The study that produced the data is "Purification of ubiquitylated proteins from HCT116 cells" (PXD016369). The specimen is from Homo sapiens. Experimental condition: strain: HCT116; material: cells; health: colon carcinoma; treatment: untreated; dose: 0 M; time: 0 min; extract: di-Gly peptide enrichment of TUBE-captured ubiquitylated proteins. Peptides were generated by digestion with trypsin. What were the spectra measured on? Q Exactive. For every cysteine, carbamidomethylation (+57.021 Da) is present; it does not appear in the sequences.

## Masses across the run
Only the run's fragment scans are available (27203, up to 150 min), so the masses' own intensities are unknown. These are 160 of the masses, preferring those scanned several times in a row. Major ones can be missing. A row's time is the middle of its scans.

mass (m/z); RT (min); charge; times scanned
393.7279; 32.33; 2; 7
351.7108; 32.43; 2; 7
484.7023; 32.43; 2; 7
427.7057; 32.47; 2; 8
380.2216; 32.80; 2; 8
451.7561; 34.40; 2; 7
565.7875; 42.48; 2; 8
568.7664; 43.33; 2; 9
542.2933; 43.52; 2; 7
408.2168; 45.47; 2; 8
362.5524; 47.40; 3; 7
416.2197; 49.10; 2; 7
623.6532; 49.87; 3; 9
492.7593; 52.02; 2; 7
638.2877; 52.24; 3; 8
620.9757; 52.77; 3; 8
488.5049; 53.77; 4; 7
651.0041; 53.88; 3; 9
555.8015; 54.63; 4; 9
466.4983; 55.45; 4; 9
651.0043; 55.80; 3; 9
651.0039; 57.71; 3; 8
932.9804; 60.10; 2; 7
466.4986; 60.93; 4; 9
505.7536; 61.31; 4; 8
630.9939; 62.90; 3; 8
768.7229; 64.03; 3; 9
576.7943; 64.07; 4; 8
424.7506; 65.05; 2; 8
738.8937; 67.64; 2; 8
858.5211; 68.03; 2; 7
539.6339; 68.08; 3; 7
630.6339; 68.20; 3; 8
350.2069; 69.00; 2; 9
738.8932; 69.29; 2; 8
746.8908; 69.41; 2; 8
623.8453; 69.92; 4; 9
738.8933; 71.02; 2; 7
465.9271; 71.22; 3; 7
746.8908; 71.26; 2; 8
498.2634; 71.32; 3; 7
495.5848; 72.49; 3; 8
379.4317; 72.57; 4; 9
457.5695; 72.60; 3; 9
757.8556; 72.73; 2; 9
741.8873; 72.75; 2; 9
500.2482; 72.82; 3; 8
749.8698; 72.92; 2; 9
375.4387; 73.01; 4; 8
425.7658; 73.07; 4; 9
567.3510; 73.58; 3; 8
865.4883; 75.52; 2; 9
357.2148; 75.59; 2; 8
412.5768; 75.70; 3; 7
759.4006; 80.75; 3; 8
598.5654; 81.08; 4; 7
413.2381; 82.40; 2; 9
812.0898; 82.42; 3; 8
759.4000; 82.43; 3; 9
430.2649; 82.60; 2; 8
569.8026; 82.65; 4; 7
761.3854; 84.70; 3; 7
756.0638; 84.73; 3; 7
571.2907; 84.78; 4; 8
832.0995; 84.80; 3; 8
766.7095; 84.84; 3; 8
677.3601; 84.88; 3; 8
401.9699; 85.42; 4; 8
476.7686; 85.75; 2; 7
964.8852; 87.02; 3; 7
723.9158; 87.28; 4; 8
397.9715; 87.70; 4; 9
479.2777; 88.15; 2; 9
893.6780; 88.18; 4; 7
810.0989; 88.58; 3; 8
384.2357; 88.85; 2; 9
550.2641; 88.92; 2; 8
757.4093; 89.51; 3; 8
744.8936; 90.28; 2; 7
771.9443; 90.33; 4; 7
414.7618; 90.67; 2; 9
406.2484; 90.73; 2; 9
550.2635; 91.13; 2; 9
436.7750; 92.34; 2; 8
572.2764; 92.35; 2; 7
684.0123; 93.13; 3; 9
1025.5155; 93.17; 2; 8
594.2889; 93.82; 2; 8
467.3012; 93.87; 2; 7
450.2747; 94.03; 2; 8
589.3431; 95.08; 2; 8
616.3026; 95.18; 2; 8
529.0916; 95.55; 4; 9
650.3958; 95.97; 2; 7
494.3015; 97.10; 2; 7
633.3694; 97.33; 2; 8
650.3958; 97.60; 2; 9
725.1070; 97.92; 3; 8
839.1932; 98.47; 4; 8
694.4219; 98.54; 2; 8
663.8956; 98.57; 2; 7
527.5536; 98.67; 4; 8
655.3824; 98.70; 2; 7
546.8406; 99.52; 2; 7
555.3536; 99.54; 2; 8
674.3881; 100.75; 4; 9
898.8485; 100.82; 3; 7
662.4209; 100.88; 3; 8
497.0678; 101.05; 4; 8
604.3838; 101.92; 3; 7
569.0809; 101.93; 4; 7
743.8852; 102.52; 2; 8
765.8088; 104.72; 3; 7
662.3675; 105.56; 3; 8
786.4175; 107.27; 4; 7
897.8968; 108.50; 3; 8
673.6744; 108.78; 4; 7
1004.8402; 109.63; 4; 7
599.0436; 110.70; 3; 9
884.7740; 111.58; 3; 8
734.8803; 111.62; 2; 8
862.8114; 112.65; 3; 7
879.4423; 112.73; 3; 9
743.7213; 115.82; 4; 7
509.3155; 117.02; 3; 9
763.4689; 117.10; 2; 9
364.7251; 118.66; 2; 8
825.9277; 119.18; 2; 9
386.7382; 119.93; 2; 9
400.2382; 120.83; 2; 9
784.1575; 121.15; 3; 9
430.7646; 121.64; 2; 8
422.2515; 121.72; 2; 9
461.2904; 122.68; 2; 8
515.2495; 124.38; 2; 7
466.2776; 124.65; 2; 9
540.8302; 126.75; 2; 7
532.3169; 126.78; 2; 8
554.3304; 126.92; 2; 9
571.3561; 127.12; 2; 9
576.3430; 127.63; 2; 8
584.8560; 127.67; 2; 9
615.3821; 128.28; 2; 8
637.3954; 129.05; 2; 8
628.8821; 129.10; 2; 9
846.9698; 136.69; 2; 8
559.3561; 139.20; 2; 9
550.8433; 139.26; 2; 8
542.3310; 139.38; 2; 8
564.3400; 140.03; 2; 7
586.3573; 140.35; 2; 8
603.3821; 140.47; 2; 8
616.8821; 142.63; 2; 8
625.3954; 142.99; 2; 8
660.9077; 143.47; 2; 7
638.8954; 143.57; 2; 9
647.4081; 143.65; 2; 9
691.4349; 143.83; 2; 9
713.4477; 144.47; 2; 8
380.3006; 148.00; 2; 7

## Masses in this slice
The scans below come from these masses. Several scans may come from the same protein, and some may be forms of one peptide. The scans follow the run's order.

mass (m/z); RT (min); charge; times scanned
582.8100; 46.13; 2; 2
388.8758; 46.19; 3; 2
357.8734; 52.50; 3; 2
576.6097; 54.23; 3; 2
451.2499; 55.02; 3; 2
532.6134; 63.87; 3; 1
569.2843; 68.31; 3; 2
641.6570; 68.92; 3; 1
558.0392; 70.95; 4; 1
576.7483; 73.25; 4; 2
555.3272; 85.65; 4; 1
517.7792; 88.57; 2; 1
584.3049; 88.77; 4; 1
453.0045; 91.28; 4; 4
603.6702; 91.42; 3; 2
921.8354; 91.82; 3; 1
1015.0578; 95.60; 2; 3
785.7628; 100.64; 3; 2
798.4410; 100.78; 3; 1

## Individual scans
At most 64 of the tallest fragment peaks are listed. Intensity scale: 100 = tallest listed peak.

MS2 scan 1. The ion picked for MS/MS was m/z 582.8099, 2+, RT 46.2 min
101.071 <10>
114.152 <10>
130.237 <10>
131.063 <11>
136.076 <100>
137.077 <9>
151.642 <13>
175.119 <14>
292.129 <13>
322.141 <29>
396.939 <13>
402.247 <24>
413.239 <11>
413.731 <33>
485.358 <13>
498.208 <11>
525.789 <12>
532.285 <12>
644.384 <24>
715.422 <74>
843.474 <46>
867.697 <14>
Best match: TGYQAK[GG]QVR
ID confidence: 0.99
Competing matches: none found
Source protein: Fatty acid synthase (FASN, P49327)
Matched peaks:
m/z 175.12: y1
m/z 402.25: y3
m/z 644.38: y4
m/z 715.42: y5
m/z 843.47: y6
m/z 532.29: y8^2
m/z 322.14: b3
m/z 413.73: y6-17^2
m/z 292.13: internal YQ
m/z 101.07: immonium Q
m/z 136.08: immonium Y
m/z 137.08: immonium Y+i

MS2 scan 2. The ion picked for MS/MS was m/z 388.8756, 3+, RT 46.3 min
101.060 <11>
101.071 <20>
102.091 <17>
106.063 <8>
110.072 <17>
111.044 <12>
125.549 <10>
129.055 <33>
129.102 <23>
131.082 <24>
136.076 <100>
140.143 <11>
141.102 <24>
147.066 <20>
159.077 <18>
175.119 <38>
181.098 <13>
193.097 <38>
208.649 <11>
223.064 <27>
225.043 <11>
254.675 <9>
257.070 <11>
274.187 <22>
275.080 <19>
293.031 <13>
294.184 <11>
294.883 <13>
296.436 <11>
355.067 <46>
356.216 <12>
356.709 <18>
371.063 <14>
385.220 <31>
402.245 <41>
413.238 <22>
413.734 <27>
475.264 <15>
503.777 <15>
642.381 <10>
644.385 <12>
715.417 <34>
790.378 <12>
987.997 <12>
Same neutral mass as scan 1, in a different charge state and at about the same time. Shared peaks include that scan's y1, y3, y4 and y5.
Best match: TGYQAK[GG]QVR
ID confidence: 0.99
Competing matches: none found
Source protein: Fatty acid synthase (FASN, P49327)
Matched peaks:
m/z 175.12: y1
m/z 274.19: y2
m/z 402.25: y3
m/z 644.39: y4
m/z 715.42: y5
m/z 503.78: y7^2
m/z 159.08: b2
m/z 385.22: y3-17
m/z 413.73: y6-17^2
m/z 131.08: a2
m/z 101.07: immonium Q
m/z 136.08: immonium Y

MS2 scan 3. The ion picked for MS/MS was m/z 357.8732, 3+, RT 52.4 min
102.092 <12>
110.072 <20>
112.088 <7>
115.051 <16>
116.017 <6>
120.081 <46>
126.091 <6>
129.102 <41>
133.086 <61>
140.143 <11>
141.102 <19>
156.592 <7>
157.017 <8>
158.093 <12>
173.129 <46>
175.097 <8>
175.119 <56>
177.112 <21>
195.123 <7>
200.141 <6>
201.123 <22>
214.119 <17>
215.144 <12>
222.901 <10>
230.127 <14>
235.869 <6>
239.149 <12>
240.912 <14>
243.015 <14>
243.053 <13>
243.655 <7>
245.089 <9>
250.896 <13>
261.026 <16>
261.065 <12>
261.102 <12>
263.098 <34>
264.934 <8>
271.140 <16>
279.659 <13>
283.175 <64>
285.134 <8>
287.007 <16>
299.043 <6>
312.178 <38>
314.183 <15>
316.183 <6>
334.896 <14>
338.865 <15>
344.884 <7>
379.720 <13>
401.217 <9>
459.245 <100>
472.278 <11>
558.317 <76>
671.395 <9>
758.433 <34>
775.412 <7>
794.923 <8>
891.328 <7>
Best match: AK[GG]SIVFHR
ID confidence: 0.99
Competing matches: none found
Source protein: GTP-binding nuclear protein Ran (RAN, P62826)
Matched peaks:
m/z 175.12: y1
m/z 312.18: y2
m/z 156.59: y2^2
m/z 459.25: y3
m/z 230.13: y3^2
m/z 558.32: y4
m/z 279.66: y4^2
m/z 671.40: y5
m/z 758.43: y6
m/z 379.72: y6^2
m/z 314.18: b2
m/z 401.22: b3
m/z 158.09: y1-17
m/z 173.13: internal SI-28
m/z 201.12: internal SI
m/z 285.13: internal FH
m/z 110.07: immonium H
m/z 112.09: immonium R-17
m/z 120.08: immonium F

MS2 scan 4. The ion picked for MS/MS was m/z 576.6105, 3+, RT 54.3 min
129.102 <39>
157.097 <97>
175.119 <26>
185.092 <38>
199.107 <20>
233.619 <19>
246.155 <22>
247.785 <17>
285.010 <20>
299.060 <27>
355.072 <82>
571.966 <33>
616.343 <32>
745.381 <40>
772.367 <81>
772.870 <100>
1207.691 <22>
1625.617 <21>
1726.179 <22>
Best match: SPPESENK[GG]EQLEAR
ID confidence: 0.90
Competing matches: none found
Source protein: Squalene monooxygenase (SQLE, Q14534)
Matched peaks:
m/z 175.12: y1
m/z 246.16: y2
m/z 616.34: y5
m/z 745.38: y6
m/z 772.37: y12^2
m/z 185.09: b2
m/z 157.10: a2
m/z 772.87: y12^2+i

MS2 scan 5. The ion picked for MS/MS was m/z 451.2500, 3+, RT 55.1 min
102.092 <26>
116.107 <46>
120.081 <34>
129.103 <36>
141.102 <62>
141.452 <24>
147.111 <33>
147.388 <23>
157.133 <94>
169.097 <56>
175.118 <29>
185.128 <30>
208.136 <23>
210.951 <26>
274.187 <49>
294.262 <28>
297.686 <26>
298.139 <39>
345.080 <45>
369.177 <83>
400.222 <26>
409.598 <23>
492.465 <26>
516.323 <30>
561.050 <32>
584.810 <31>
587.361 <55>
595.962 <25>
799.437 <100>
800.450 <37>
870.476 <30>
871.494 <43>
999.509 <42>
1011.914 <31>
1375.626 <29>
Best match: IAPAEAPDAK[GG]VR
ID confidence: 0.99
Competing matches: none found
Source protein: Insulin-like growth factor 2 mRNA-binding protein 3 (IGF2BP3, O00425)
Matched peaks:
m/z 175.12: y1
m/z 274.19: y2
m/z 516.32: y3
m/z 587.36: y4
m/z 799.44: y6
m/z 400.22: y6^2
m/z 870.48: y7
m/z 999.51: y8
m/z 185.13: b2
m/z 157.13: a2
m/z 298.14: internal PAE
m/z 369.18: internal APAE

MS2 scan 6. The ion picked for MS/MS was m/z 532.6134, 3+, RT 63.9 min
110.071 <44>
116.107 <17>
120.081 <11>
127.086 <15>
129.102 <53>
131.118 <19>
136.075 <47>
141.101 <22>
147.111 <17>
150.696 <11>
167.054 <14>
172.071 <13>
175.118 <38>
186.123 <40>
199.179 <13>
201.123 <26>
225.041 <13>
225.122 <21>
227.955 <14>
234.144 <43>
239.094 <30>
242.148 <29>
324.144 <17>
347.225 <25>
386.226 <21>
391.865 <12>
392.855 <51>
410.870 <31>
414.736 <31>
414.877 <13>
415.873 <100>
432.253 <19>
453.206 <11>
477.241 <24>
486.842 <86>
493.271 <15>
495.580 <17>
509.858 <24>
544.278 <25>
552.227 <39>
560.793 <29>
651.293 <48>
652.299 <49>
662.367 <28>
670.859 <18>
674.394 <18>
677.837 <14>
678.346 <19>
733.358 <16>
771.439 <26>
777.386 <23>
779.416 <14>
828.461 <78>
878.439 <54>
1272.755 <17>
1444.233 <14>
Best match: IQYAK[GG]TDSDIISK
ID confidence: 0.99
Competing matches: none found
Source protein: U2 small nuclear ribonucleoprotein B'' (SNRPB2, P08579)
Matched peaks:
m/z 147.11: y1
m/z 234.14: y2
m/z 347.23: y3
m/z 662.37: y6
m/z 777.39: y7
m/z 878.44: y8
m/z 560.79: y9^2
m/z 677.84: y11^2
m/z 242.15: b2
m/z 129.10: y1-18
m/z 733.36: y12-17^2
m/z 225.12: b2-17
m/z 477.24: internal YAK[GG]
m/z 136.08: immonium Y

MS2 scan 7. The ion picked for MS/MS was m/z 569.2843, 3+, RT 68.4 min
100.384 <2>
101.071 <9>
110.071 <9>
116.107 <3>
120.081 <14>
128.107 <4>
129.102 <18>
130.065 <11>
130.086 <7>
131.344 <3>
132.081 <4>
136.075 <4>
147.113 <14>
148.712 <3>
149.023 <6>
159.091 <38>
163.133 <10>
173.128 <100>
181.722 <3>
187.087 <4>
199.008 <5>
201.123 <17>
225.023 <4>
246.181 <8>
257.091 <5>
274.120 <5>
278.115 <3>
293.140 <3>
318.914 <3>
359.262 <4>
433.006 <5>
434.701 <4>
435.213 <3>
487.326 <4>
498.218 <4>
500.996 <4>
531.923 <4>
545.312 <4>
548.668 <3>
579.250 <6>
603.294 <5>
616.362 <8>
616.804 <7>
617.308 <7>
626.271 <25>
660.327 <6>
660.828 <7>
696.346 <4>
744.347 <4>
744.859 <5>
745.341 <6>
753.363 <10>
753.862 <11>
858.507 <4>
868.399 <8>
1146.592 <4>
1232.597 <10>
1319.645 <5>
Best match: TVWSSGDDK[GG]EQLVK
ID confidence: 0.99
Competing matches: none found
Source protein: Kunitz-type protease inhibitor 2 (SPINT2, O43291)
Matched peaks:
m/z 147.11: y1
m/z 246.18: y2
m/z 359.26: y3
m/z 487.33: y4
m/z 616.36: y5
m/z 858.51: y6
m/z 1232.60: y10
m/z 616.80: y10^2
m/z 1319.65: y11
m/z 660.33: y11^2
m/z 753.36: y12^2
m/z 201.12: b2
m/z 129.10: y1-18
m/z 130.09: y1-17
m/z 744.35: y12-18^2
m/z 744.86: y12-17^2
m/z 173.13: a2
m/z 274.12: internal WS
m/z 101.07: immonium Q
m/z 159.09: immonium W
m/z 617.31: y10^2+i
m/z 660.83: y11^2+i
m/z 753.86: y12^2+i

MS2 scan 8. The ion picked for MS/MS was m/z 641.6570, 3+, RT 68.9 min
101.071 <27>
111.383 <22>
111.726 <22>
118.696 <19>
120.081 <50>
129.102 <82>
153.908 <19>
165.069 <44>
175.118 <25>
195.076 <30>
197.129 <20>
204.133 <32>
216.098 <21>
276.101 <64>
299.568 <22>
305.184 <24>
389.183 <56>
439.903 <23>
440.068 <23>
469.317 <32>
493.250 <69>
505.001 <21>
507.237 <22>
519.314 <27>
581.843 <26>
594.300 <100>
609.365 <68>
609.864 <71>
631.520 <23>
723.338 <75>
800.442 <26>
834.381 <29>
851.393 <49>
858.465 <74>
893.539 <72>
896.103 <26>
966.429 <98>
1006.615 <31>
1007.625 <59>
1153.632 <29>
Best match: K[GG]LISSSQVDQETGFNR
ID confidence: 0.99
Competing matches: none found
Source protein: E3 ubiquitin-protein ligase Praja-2 (PJA2, O43164)
Matched peaks:
m/z 175.12: y1
m/z 493.25: y4
m/z 594.30: y5
m/z 723.34: y6
m/z 851.39: y7
m/z 966.43: y8
m/z 469.32: b3
m/z 858.47: b7
m/z 834.38: y7-17
m/z 101.07: immonium Q
m/z 120.08: immonium F

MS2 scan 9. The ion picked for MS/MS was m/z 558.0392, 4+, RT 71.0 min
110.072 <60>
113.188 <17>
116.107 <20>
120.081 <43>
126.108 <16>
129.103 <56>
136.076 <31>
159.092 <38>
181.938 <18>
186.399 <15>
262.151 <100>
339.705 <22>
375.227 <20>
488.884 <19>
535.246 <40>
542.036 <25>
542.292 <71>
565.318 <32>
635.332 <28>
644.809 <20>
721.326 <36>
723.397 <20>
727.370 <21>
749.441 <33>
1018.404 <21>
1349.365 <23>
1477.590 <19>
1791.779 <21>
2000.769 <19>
Best match: TLRGHLAKIYAM[Oxidation]HWGTDSR
ID confidence: 0.90
Competing matches: none found
Source protein: Guanine nucleotide-binding protein G(I)/G(S)/G(T) subunit beta-2 (GNB2, P62879) (or a close relative)
Matched peaks:
m/z 262.15: y2
m/z 535.25: y5
m/z 721.33: y6
m/z 565.32: b5
m/z 339.71: b6^2
m/z 749.44: b7
m/z 375.23: b7^2
m/z 542.04: precursor-64^4
m/z 110.07: immonium H
m/z 136.08: immonium Y
m/z 159.09: immonium W

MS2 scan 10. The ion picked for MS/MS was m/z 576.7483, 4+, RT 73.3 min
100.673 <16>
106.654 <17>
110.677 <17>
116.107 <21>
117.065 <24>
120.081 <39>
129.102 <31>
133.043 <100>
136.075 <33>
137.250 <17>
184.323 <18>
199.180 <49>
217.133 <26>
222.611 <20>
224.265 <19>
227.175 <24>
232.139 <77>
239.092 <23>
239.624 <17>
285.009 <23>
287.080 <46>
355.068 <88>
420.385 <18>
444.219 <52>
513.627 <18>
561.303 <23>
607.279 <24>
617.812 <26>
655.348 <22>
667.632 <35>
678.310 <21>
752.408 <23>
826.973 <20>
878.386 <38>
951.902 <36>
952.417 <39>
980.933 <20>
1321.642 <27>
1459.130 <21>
Best match: GSCPFGGNCFYK[GG]HAYPDGR
ID confidence: 0.90
Competing matches: none found
Source protein: E3 ubiquitin-protein ligase makorin-1 (MKRN1, Q9UHC7)
Matched peaks:
m/z 232.14: y2
m/z 444.22: y4
m/z 222.61: y4^2
m/z 607.28: y5
m/z 678.31: y6
m/z 878.39: y14^2
m/z 951.90: y15^2
m/z 287.08: b3-18
m/z 117.07: a2
m/z 120.08: immonium F
m/z 133.04: immonium C(cam)
m/z 136.08: immonium Y

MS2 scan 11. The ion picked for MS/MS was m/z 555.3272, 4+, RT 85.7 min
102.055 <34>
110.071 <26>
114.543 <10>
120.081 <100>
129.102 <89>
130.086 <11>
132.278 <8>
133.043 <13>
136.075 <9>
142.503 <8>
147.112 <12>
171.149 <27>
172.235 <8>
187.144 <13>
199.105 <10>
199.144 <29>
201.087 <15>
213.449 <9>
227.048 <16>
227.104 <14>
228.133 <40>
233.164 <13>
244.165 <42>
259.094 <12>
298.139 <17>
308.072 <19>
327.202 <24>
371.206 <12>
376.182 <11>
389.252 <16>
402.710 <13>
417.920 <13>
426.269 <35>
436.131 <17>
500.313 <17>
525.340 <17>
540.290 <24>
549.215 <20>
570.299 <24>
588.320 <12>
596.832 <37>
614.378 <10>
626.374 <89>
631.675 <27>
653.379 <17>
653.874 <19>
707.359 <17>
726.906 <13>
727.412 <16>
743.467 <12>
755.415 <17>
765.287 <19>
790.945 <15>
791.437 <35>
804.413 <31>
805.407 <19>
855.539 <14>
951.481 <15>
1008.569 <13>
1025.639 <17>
Best match: VVVQVLAEEPEAVLK[GG]GAKPK
ID confidence: 0.90
Competing matches: VVVQVLAEEPEAVLKGAK[GG]PK (0.10)
The doubt is over which residue is modified.
Source protein: Fatty acid synthase (FASN, P49327)
Matched peaks under the best match:
m/z 147.11: y1
m/z 244.17: y2
m/z 500.31: y5
m/z 855.54: y7
m/z 1025.64: y9
m/z 626.37: y11^2
m/z 417.92: y11^3
m/z 755.42: y13^2
m/z 199.14: b2
m/z 426.27: b4
m/z 525.34: b5
m/z 129.10: y1-18
m/z 130.09: y1-17
m/z 171.15: a2
m/z 298.14: internal PEA
m/z 327.20: internal VVQ
m/z 102.06: immonium E
Likely co-fragmented peptide: CM[Oxidation]QLTDFILKFPHSAHQK (4+), giving b2 308.07, b3 436.13, b4 549.22, y5 570.30, y6 707.36, b6 765.29, y7 804.41, y8 951.48

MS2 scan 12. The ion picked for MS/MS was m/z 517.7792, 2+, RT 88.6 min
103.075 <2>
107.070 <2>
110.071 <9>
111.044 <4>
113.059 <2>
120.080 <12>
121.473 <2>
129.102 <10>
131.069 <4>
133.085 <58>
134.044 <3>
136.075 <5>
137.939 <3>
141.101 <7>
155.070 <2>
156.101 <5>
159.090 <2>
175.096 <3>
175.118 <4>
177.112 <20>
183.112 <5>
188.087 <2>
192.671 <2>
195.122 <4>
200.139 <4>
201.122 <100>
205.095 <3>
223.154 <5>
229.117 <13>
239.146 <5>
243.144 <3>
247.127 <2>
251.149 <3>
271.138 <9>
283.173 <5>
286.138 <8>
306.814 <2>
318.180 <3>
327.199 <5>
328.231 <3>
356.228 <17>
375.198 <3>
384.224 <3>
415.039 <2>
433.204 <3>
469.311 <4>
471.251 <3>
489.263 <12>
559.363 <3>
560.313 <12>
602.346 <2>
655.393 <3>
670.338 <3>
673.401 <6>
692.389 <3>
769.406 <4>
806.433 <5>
Best match: DIGFIK[GG]LD
ID confidence: 0.99
Competing matches: none found
Source protein: Small ribosomal subunit protein uS14 (RPS29, P62273)
Matched peaks:
m/z 134.04: y1
m/z 247.13: y2
m/z 489.26: y3
m/z 602.35: y4
m/z 806.43: y6
m/z 229.12: b2
m/z 286.14: b3
m/z 433.20: b4
m/z 471.25: y3-18
m/z 201.12: a2
m/z 318.18: internal IGF
m/z 469.31: internal IK[GG]L
m/z 560.31: internal GFIK[GG]
m/z 120.08: immonium F

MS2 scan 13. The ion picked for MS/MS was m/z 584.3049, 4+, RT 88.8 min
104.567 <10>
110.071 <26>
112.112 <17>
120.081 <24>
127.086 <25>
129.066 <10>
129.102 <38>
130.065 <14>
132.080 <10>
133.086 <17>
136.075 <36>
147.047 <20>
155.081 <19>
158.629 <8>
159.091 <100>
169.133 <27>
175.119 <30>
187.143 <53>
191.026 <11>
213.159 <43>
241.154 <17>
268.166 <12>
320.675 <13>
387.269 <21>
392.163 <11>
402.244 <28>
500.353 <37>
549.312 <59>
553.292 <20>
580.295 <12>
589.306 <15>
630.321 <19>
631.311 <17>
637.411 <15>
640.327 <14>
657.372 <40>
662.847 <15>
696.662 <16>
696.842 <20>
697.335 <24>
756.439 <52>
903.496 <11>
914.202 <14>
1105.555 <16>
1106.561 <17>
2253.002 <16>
Best match: GPIKFNVWDTAGQEK[GG]FGGLR
ID confidence: 0.90
Competing matches: none found
Source protein: GTP-binding nuclear protein Ran (RAN, P62826)
Matched peaks:
m/z 175.12: y1
m/z 402.24: y4
m/z 549.31: y5
m/z 1105.56: y9
m/z 553.29: y9^2
m/z 696.84: y12^2
m/z 155.08: b2
m/z 268.17: b3
m/z 657.37: b6
m/z 756.44: b7
m/z 580.30: y10-17^2
m/z 630.32: y11-18^2
m/z 320.68: b6-17^2
m/z 127.09: a2
m/z 129.07: internal AG
m/z 120.08: immonium F
m/z 159.09: immonium W
m/z 1106.56: y9+i

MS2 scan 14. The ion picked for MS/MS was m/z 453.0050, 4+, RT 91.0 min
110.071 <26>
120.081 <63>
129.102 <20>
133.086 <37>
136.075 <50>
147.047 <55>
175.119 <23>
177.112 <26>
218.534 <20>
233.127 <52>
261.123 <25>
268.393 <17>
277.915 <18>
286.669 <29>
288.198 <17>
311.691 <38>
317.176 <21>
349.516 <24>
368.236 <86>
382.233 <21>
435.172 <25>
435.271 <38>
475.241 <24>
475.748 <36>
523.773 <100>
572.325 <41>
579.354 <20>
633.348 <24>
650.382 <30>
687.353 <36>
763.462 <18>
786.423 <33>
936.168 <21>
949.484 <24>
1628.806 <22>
Best match: KRFFALPYVDHFLR
ID confidence: 0.99
Competing matches: none found
Source protein: Large ribosomal subunit protein uL29m (MRPL47, Q9HD33)
Matched peaks:
m/z 175.12: y1
m/z 288.20: y2
m/z 435.27: y3
m/z 572.33: y4
m/z 286.67: y4^2
m/z 687.35: y5
m/z 786.42: y6
m/z 949.48: y7
m/z 475.24: y7^2
m/z 523.77: y8^2
m/z 349.52: y8^3
m/z 650.38: b5
m/z 763.46: b6
m/z 382.23: b6^2
m/z 633.35: b5-17
m/z 317.18: b5-17^2
m/z 233.13: internal PY-28
m/z 261.12: internal PY
m/z 110.07: immonium H
m/z 120.08: immonium F
m/z 136.08: immonium Y

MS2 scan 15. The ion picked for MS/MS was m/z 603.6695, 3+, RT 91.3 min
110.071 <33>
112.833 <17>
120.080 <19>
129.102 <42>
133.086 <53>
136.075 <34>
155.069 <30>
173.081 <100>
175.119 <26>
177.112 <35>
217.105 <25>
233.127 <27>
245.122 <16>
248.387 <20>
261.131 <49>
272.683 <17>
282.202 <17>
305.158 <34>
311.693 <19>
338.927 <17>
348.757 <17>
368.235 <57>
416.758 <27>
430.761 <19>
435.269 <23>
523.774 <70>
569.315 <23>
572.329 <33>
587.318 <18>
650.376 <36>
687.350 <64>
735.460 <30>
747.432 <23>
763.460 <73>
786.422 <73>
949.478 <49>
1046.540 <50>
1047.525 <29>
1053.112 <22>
Same neutral mass as scan 14, at another charge and at about the same time. The peaks in common include scan 14's b6, y1, y3, y4, y5, y6, y7 and y8^2.
Best match: KRFFALPYVDHFLR
ID confidence: 0.99
Competing matches: none found
Source protein: Large ribosomal subunit protein uL29m (MRPL47, Q9HD33)
Matched peaks:
m/z 175.12: y1
m/z 435.27: y3
m/z 572.33: y4
m/z 687.35: y5
m/z 786.42: y6
m/z 949.48: y7
m/z 1046.54: y8
m/z 523.77: y8^2
m/z 650.38: b5
m/z 763.46: b6
m/z 430.76: b7^2
m/z 735.46: a6
m/z 110.07: immonium H
m/z 120.08: immonium F
m/z 136.08: immonium Y

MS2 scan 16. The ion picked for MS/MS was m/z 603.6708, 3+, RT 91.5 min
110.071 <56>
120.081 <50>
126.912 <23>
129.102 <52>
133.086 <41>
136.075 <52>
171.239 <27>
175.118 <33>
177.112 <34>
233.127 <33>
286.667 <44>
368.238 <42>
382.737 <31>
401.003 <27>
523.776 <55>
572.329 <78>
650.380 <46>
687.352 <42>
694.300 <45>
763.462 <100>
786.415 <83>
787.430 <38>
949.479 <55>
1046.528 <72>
The same neutral mass as scan 14, at another charge. The peaks in common include scan 14's b6, y1, y4, y4^2, y5, y6, y7 and y8^2.
Best match: KRFFALPYVDHFLR
ID confidence: 0.99
Competing matches: none found
Source protein: Large ribosomal subunit protein uL29m (MRPL47, Q9HD33)
Matched peaks:
m/z 175.12: y1
m/z 572.33: y4
m/z 286.67: y4^2
m/z 687.35: y5
m/z 786.42: y6
m/z 949.48: y7
m/z 1046.53: y8
m/z 523.78: y8^2
m/z 650.38: b5
m/z 763.46: b6
m/z 110.07: immonium H
m/z 120.08: immonium F
m/z 136.08: immonium Y

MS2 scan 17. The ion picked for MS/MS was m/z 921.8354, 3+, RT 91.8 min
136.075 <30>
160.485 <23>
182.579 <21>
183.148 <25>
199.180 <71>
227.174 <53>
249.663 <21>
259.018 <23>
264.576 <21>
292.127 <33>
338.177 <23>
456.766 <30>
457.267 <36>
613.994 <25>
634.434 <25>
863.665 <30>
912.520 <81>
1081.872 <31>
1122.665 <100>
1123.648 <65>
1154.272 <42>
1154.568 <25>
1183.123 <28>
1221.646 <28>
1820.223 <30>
Best match: K[GG]LAQQYYLVYQEPIPTAQLVQR
ID confidence: 0.60
Competing matches: none found
Source protein: Proteasome subunit alpha type-2 (PSMA2, P25787), if the peptide is right
Matched peaks:
m/z 912.52: y8
m/z 456.77: y8^2
m/z 1122.67: y10
m/z 1221.65: b9
m/z 136.08: immonium Y

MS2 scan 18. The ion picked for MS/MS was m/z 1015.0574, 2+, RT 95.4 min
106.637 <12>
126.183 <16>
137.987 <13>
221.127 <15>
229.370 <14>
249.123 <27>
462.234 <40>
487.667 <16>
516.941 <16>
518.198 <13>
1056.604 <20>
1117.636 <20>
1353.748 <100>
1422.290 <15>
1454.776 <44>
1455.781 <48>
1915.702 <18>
Best match: TFVNITPAEVGVLVGK[GG]DR
ID confidence: 0.90
Competing matches: none found
Source protein: Profilin-1 (PFN1, P07737)
Matched peaks:
m/z 1353.75: y12
m/z 249.12: b2
m/z 462.23: b4
m/z 221.13: a2

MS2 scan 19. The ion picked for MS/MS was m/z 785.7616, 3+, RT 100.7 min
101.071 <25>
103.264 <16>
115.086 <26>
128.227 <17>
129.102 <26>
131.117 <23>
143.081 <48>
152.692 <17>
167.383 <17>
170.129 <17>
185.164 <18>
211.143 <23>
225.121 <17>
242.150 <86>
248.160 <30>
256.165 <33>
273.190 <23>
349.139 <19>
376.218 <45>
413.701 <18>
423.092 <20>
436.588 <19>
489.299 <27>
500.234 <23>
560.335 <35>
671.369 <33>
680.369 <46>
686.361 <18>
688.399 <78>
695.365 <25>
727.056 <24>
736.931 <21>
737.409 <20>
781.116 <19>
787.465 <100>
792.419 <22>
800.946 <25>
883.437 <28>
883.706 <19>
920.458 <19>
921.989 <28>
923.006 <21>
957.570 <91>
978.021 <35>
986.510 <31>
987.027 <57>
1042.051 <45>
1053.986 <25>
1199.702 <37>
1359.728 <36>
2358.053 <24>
Best match: AALQEELQLCK[GG]GLVQALQTK
ID confidence: 0.99
Competing matches: none found
Source protein: Fatty acid synthase (FASN, P49327)
Matched peaks:
m/z 248.16: y2
m/z 376.22: y3
m/z 489.30: y4
m/z 560.34: y5
m/z 688.40: y6
m/z 787.47: y7
m/z 957.57: y9
m/z 1199.70: y10
m/z 1359.73: y11
m/z 680.37: y11^2
m/z 800.95: y13^2
m/z 143.08: b2
m/z 256.17: b3
m/z 883.44: b8
m/z 129.10: y1-18
m/z 671.37: y6-17
m/z 792.42: y13-17^2
m/z 978.02: y16-17^2
m/z 1042.05: y17-17^2
m/z 115.09: a2
m/z 242.15: internal LQ
m/z 500.23: internal LQEE
m/z 101.07: immonium Q

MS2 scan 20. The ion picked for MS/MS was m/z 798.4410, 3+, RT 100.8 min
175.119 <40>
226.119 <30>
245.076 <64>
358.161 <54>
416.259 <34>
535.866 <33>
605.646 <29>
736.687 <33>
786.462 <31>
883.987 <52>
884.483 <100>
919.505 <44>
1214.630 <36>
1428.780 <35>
Best match: EDLVVAPAGITLK[GG]EANEILQR
ID confidence: 0.90
Competing matches: none found
Source protein: Inosine-5'-monophosphate dehydrogenase 2 (IMPDH2, P12268)
Matched peaks:
m/z 175.12: y1
m/z 416.26: y3
m/z 1214.63: y9
m/z 1428.78: y11
m/z 883.99: y15^2
m/z 919.51: y16^2
m/z 245.08: b2
m/z 358.16: b3
m/z 226.12: internal PAG
m/z 884.48: y15^2+i

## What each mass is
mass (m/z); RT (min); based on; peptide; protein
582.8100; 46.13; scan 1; TGYQAK[GG]QVR; FASN
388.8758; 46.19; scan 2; TGYQAK[GG]QVR; FASN
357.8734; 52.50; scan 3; AK[GG]SIVFHR; RAN
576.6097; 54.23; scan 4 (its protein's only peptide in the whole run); SPPESENK[GG]EQLEAR; SQLE (rests on one peptide)
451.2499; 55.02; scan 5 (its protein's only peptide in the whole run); IAPAEAPDAK[GG]VR; IGF2BP3 (rests on one peptide)
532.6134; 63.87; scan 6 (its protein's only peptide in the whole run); IQYAK[GG]TDSDIISK; SNRPB2 (rests on one peptide)
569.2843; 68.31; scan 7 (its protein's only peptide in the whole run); TVWSSGDDK[GG]EQLVK; SPINT2 (rests on one peptide)
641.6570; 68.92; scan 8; K[GG]LISSSQVDQETGFNR; PJA2
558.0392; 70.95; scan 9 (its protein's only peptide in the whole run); TLRGHLAKIYAM[Oxidation]HWGTDSR; GNB2 (or a close relative) (rests on one peptide)
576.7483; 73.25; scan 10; GSCPFGGNCFYK[GG]HAYPDGR; MKRN1
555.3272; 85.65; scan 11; VVVQVLAEEPEAVLK[GG]GAKPK (site uncertain); FASN
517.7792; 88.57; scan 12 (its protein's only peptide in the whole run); DIGFIK[GG]LD; RPS29 (rests on one peptide)
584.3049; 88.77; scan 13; GPIKFNVWDTAGQEK[GG]FGGLR; RAN
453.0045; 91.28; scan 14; KRFFALPYVDHFLR; MRPL47
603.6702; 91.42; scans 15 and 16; KRFFALPYVDHFLR; MRPL47
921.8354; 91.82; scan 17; K[GG]LAQQYYLVYQEPIPTAQLVQR (uncertain); PSMA2, if the peptide is right
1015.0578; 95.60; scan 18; TFVNITPAEVGVLVGK[GG]DR; PFN1
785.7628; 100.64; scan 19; AALQEELQLCK[GG]GLVQALQTK; FASN
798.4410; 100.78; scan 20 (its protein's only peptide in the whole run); EDLVVAPAGITLK[GG]EANEILQR; IMPDH2 (rests on one peptide)

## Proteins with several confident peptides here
- Scans 1, 2, 11 and 19: 3 peptides of Fatty acid synthase (FASN, P49327). These scans cover residues 1132-1151, 1852-1871 and 1922-1930 of its 2511 residues.
- Scans 3 and 13: 2 peptides of GTP-binding nuclear protein Ran (RAN, P62826). These scans cover residues 57-76 and 133-140 of its 216 residues.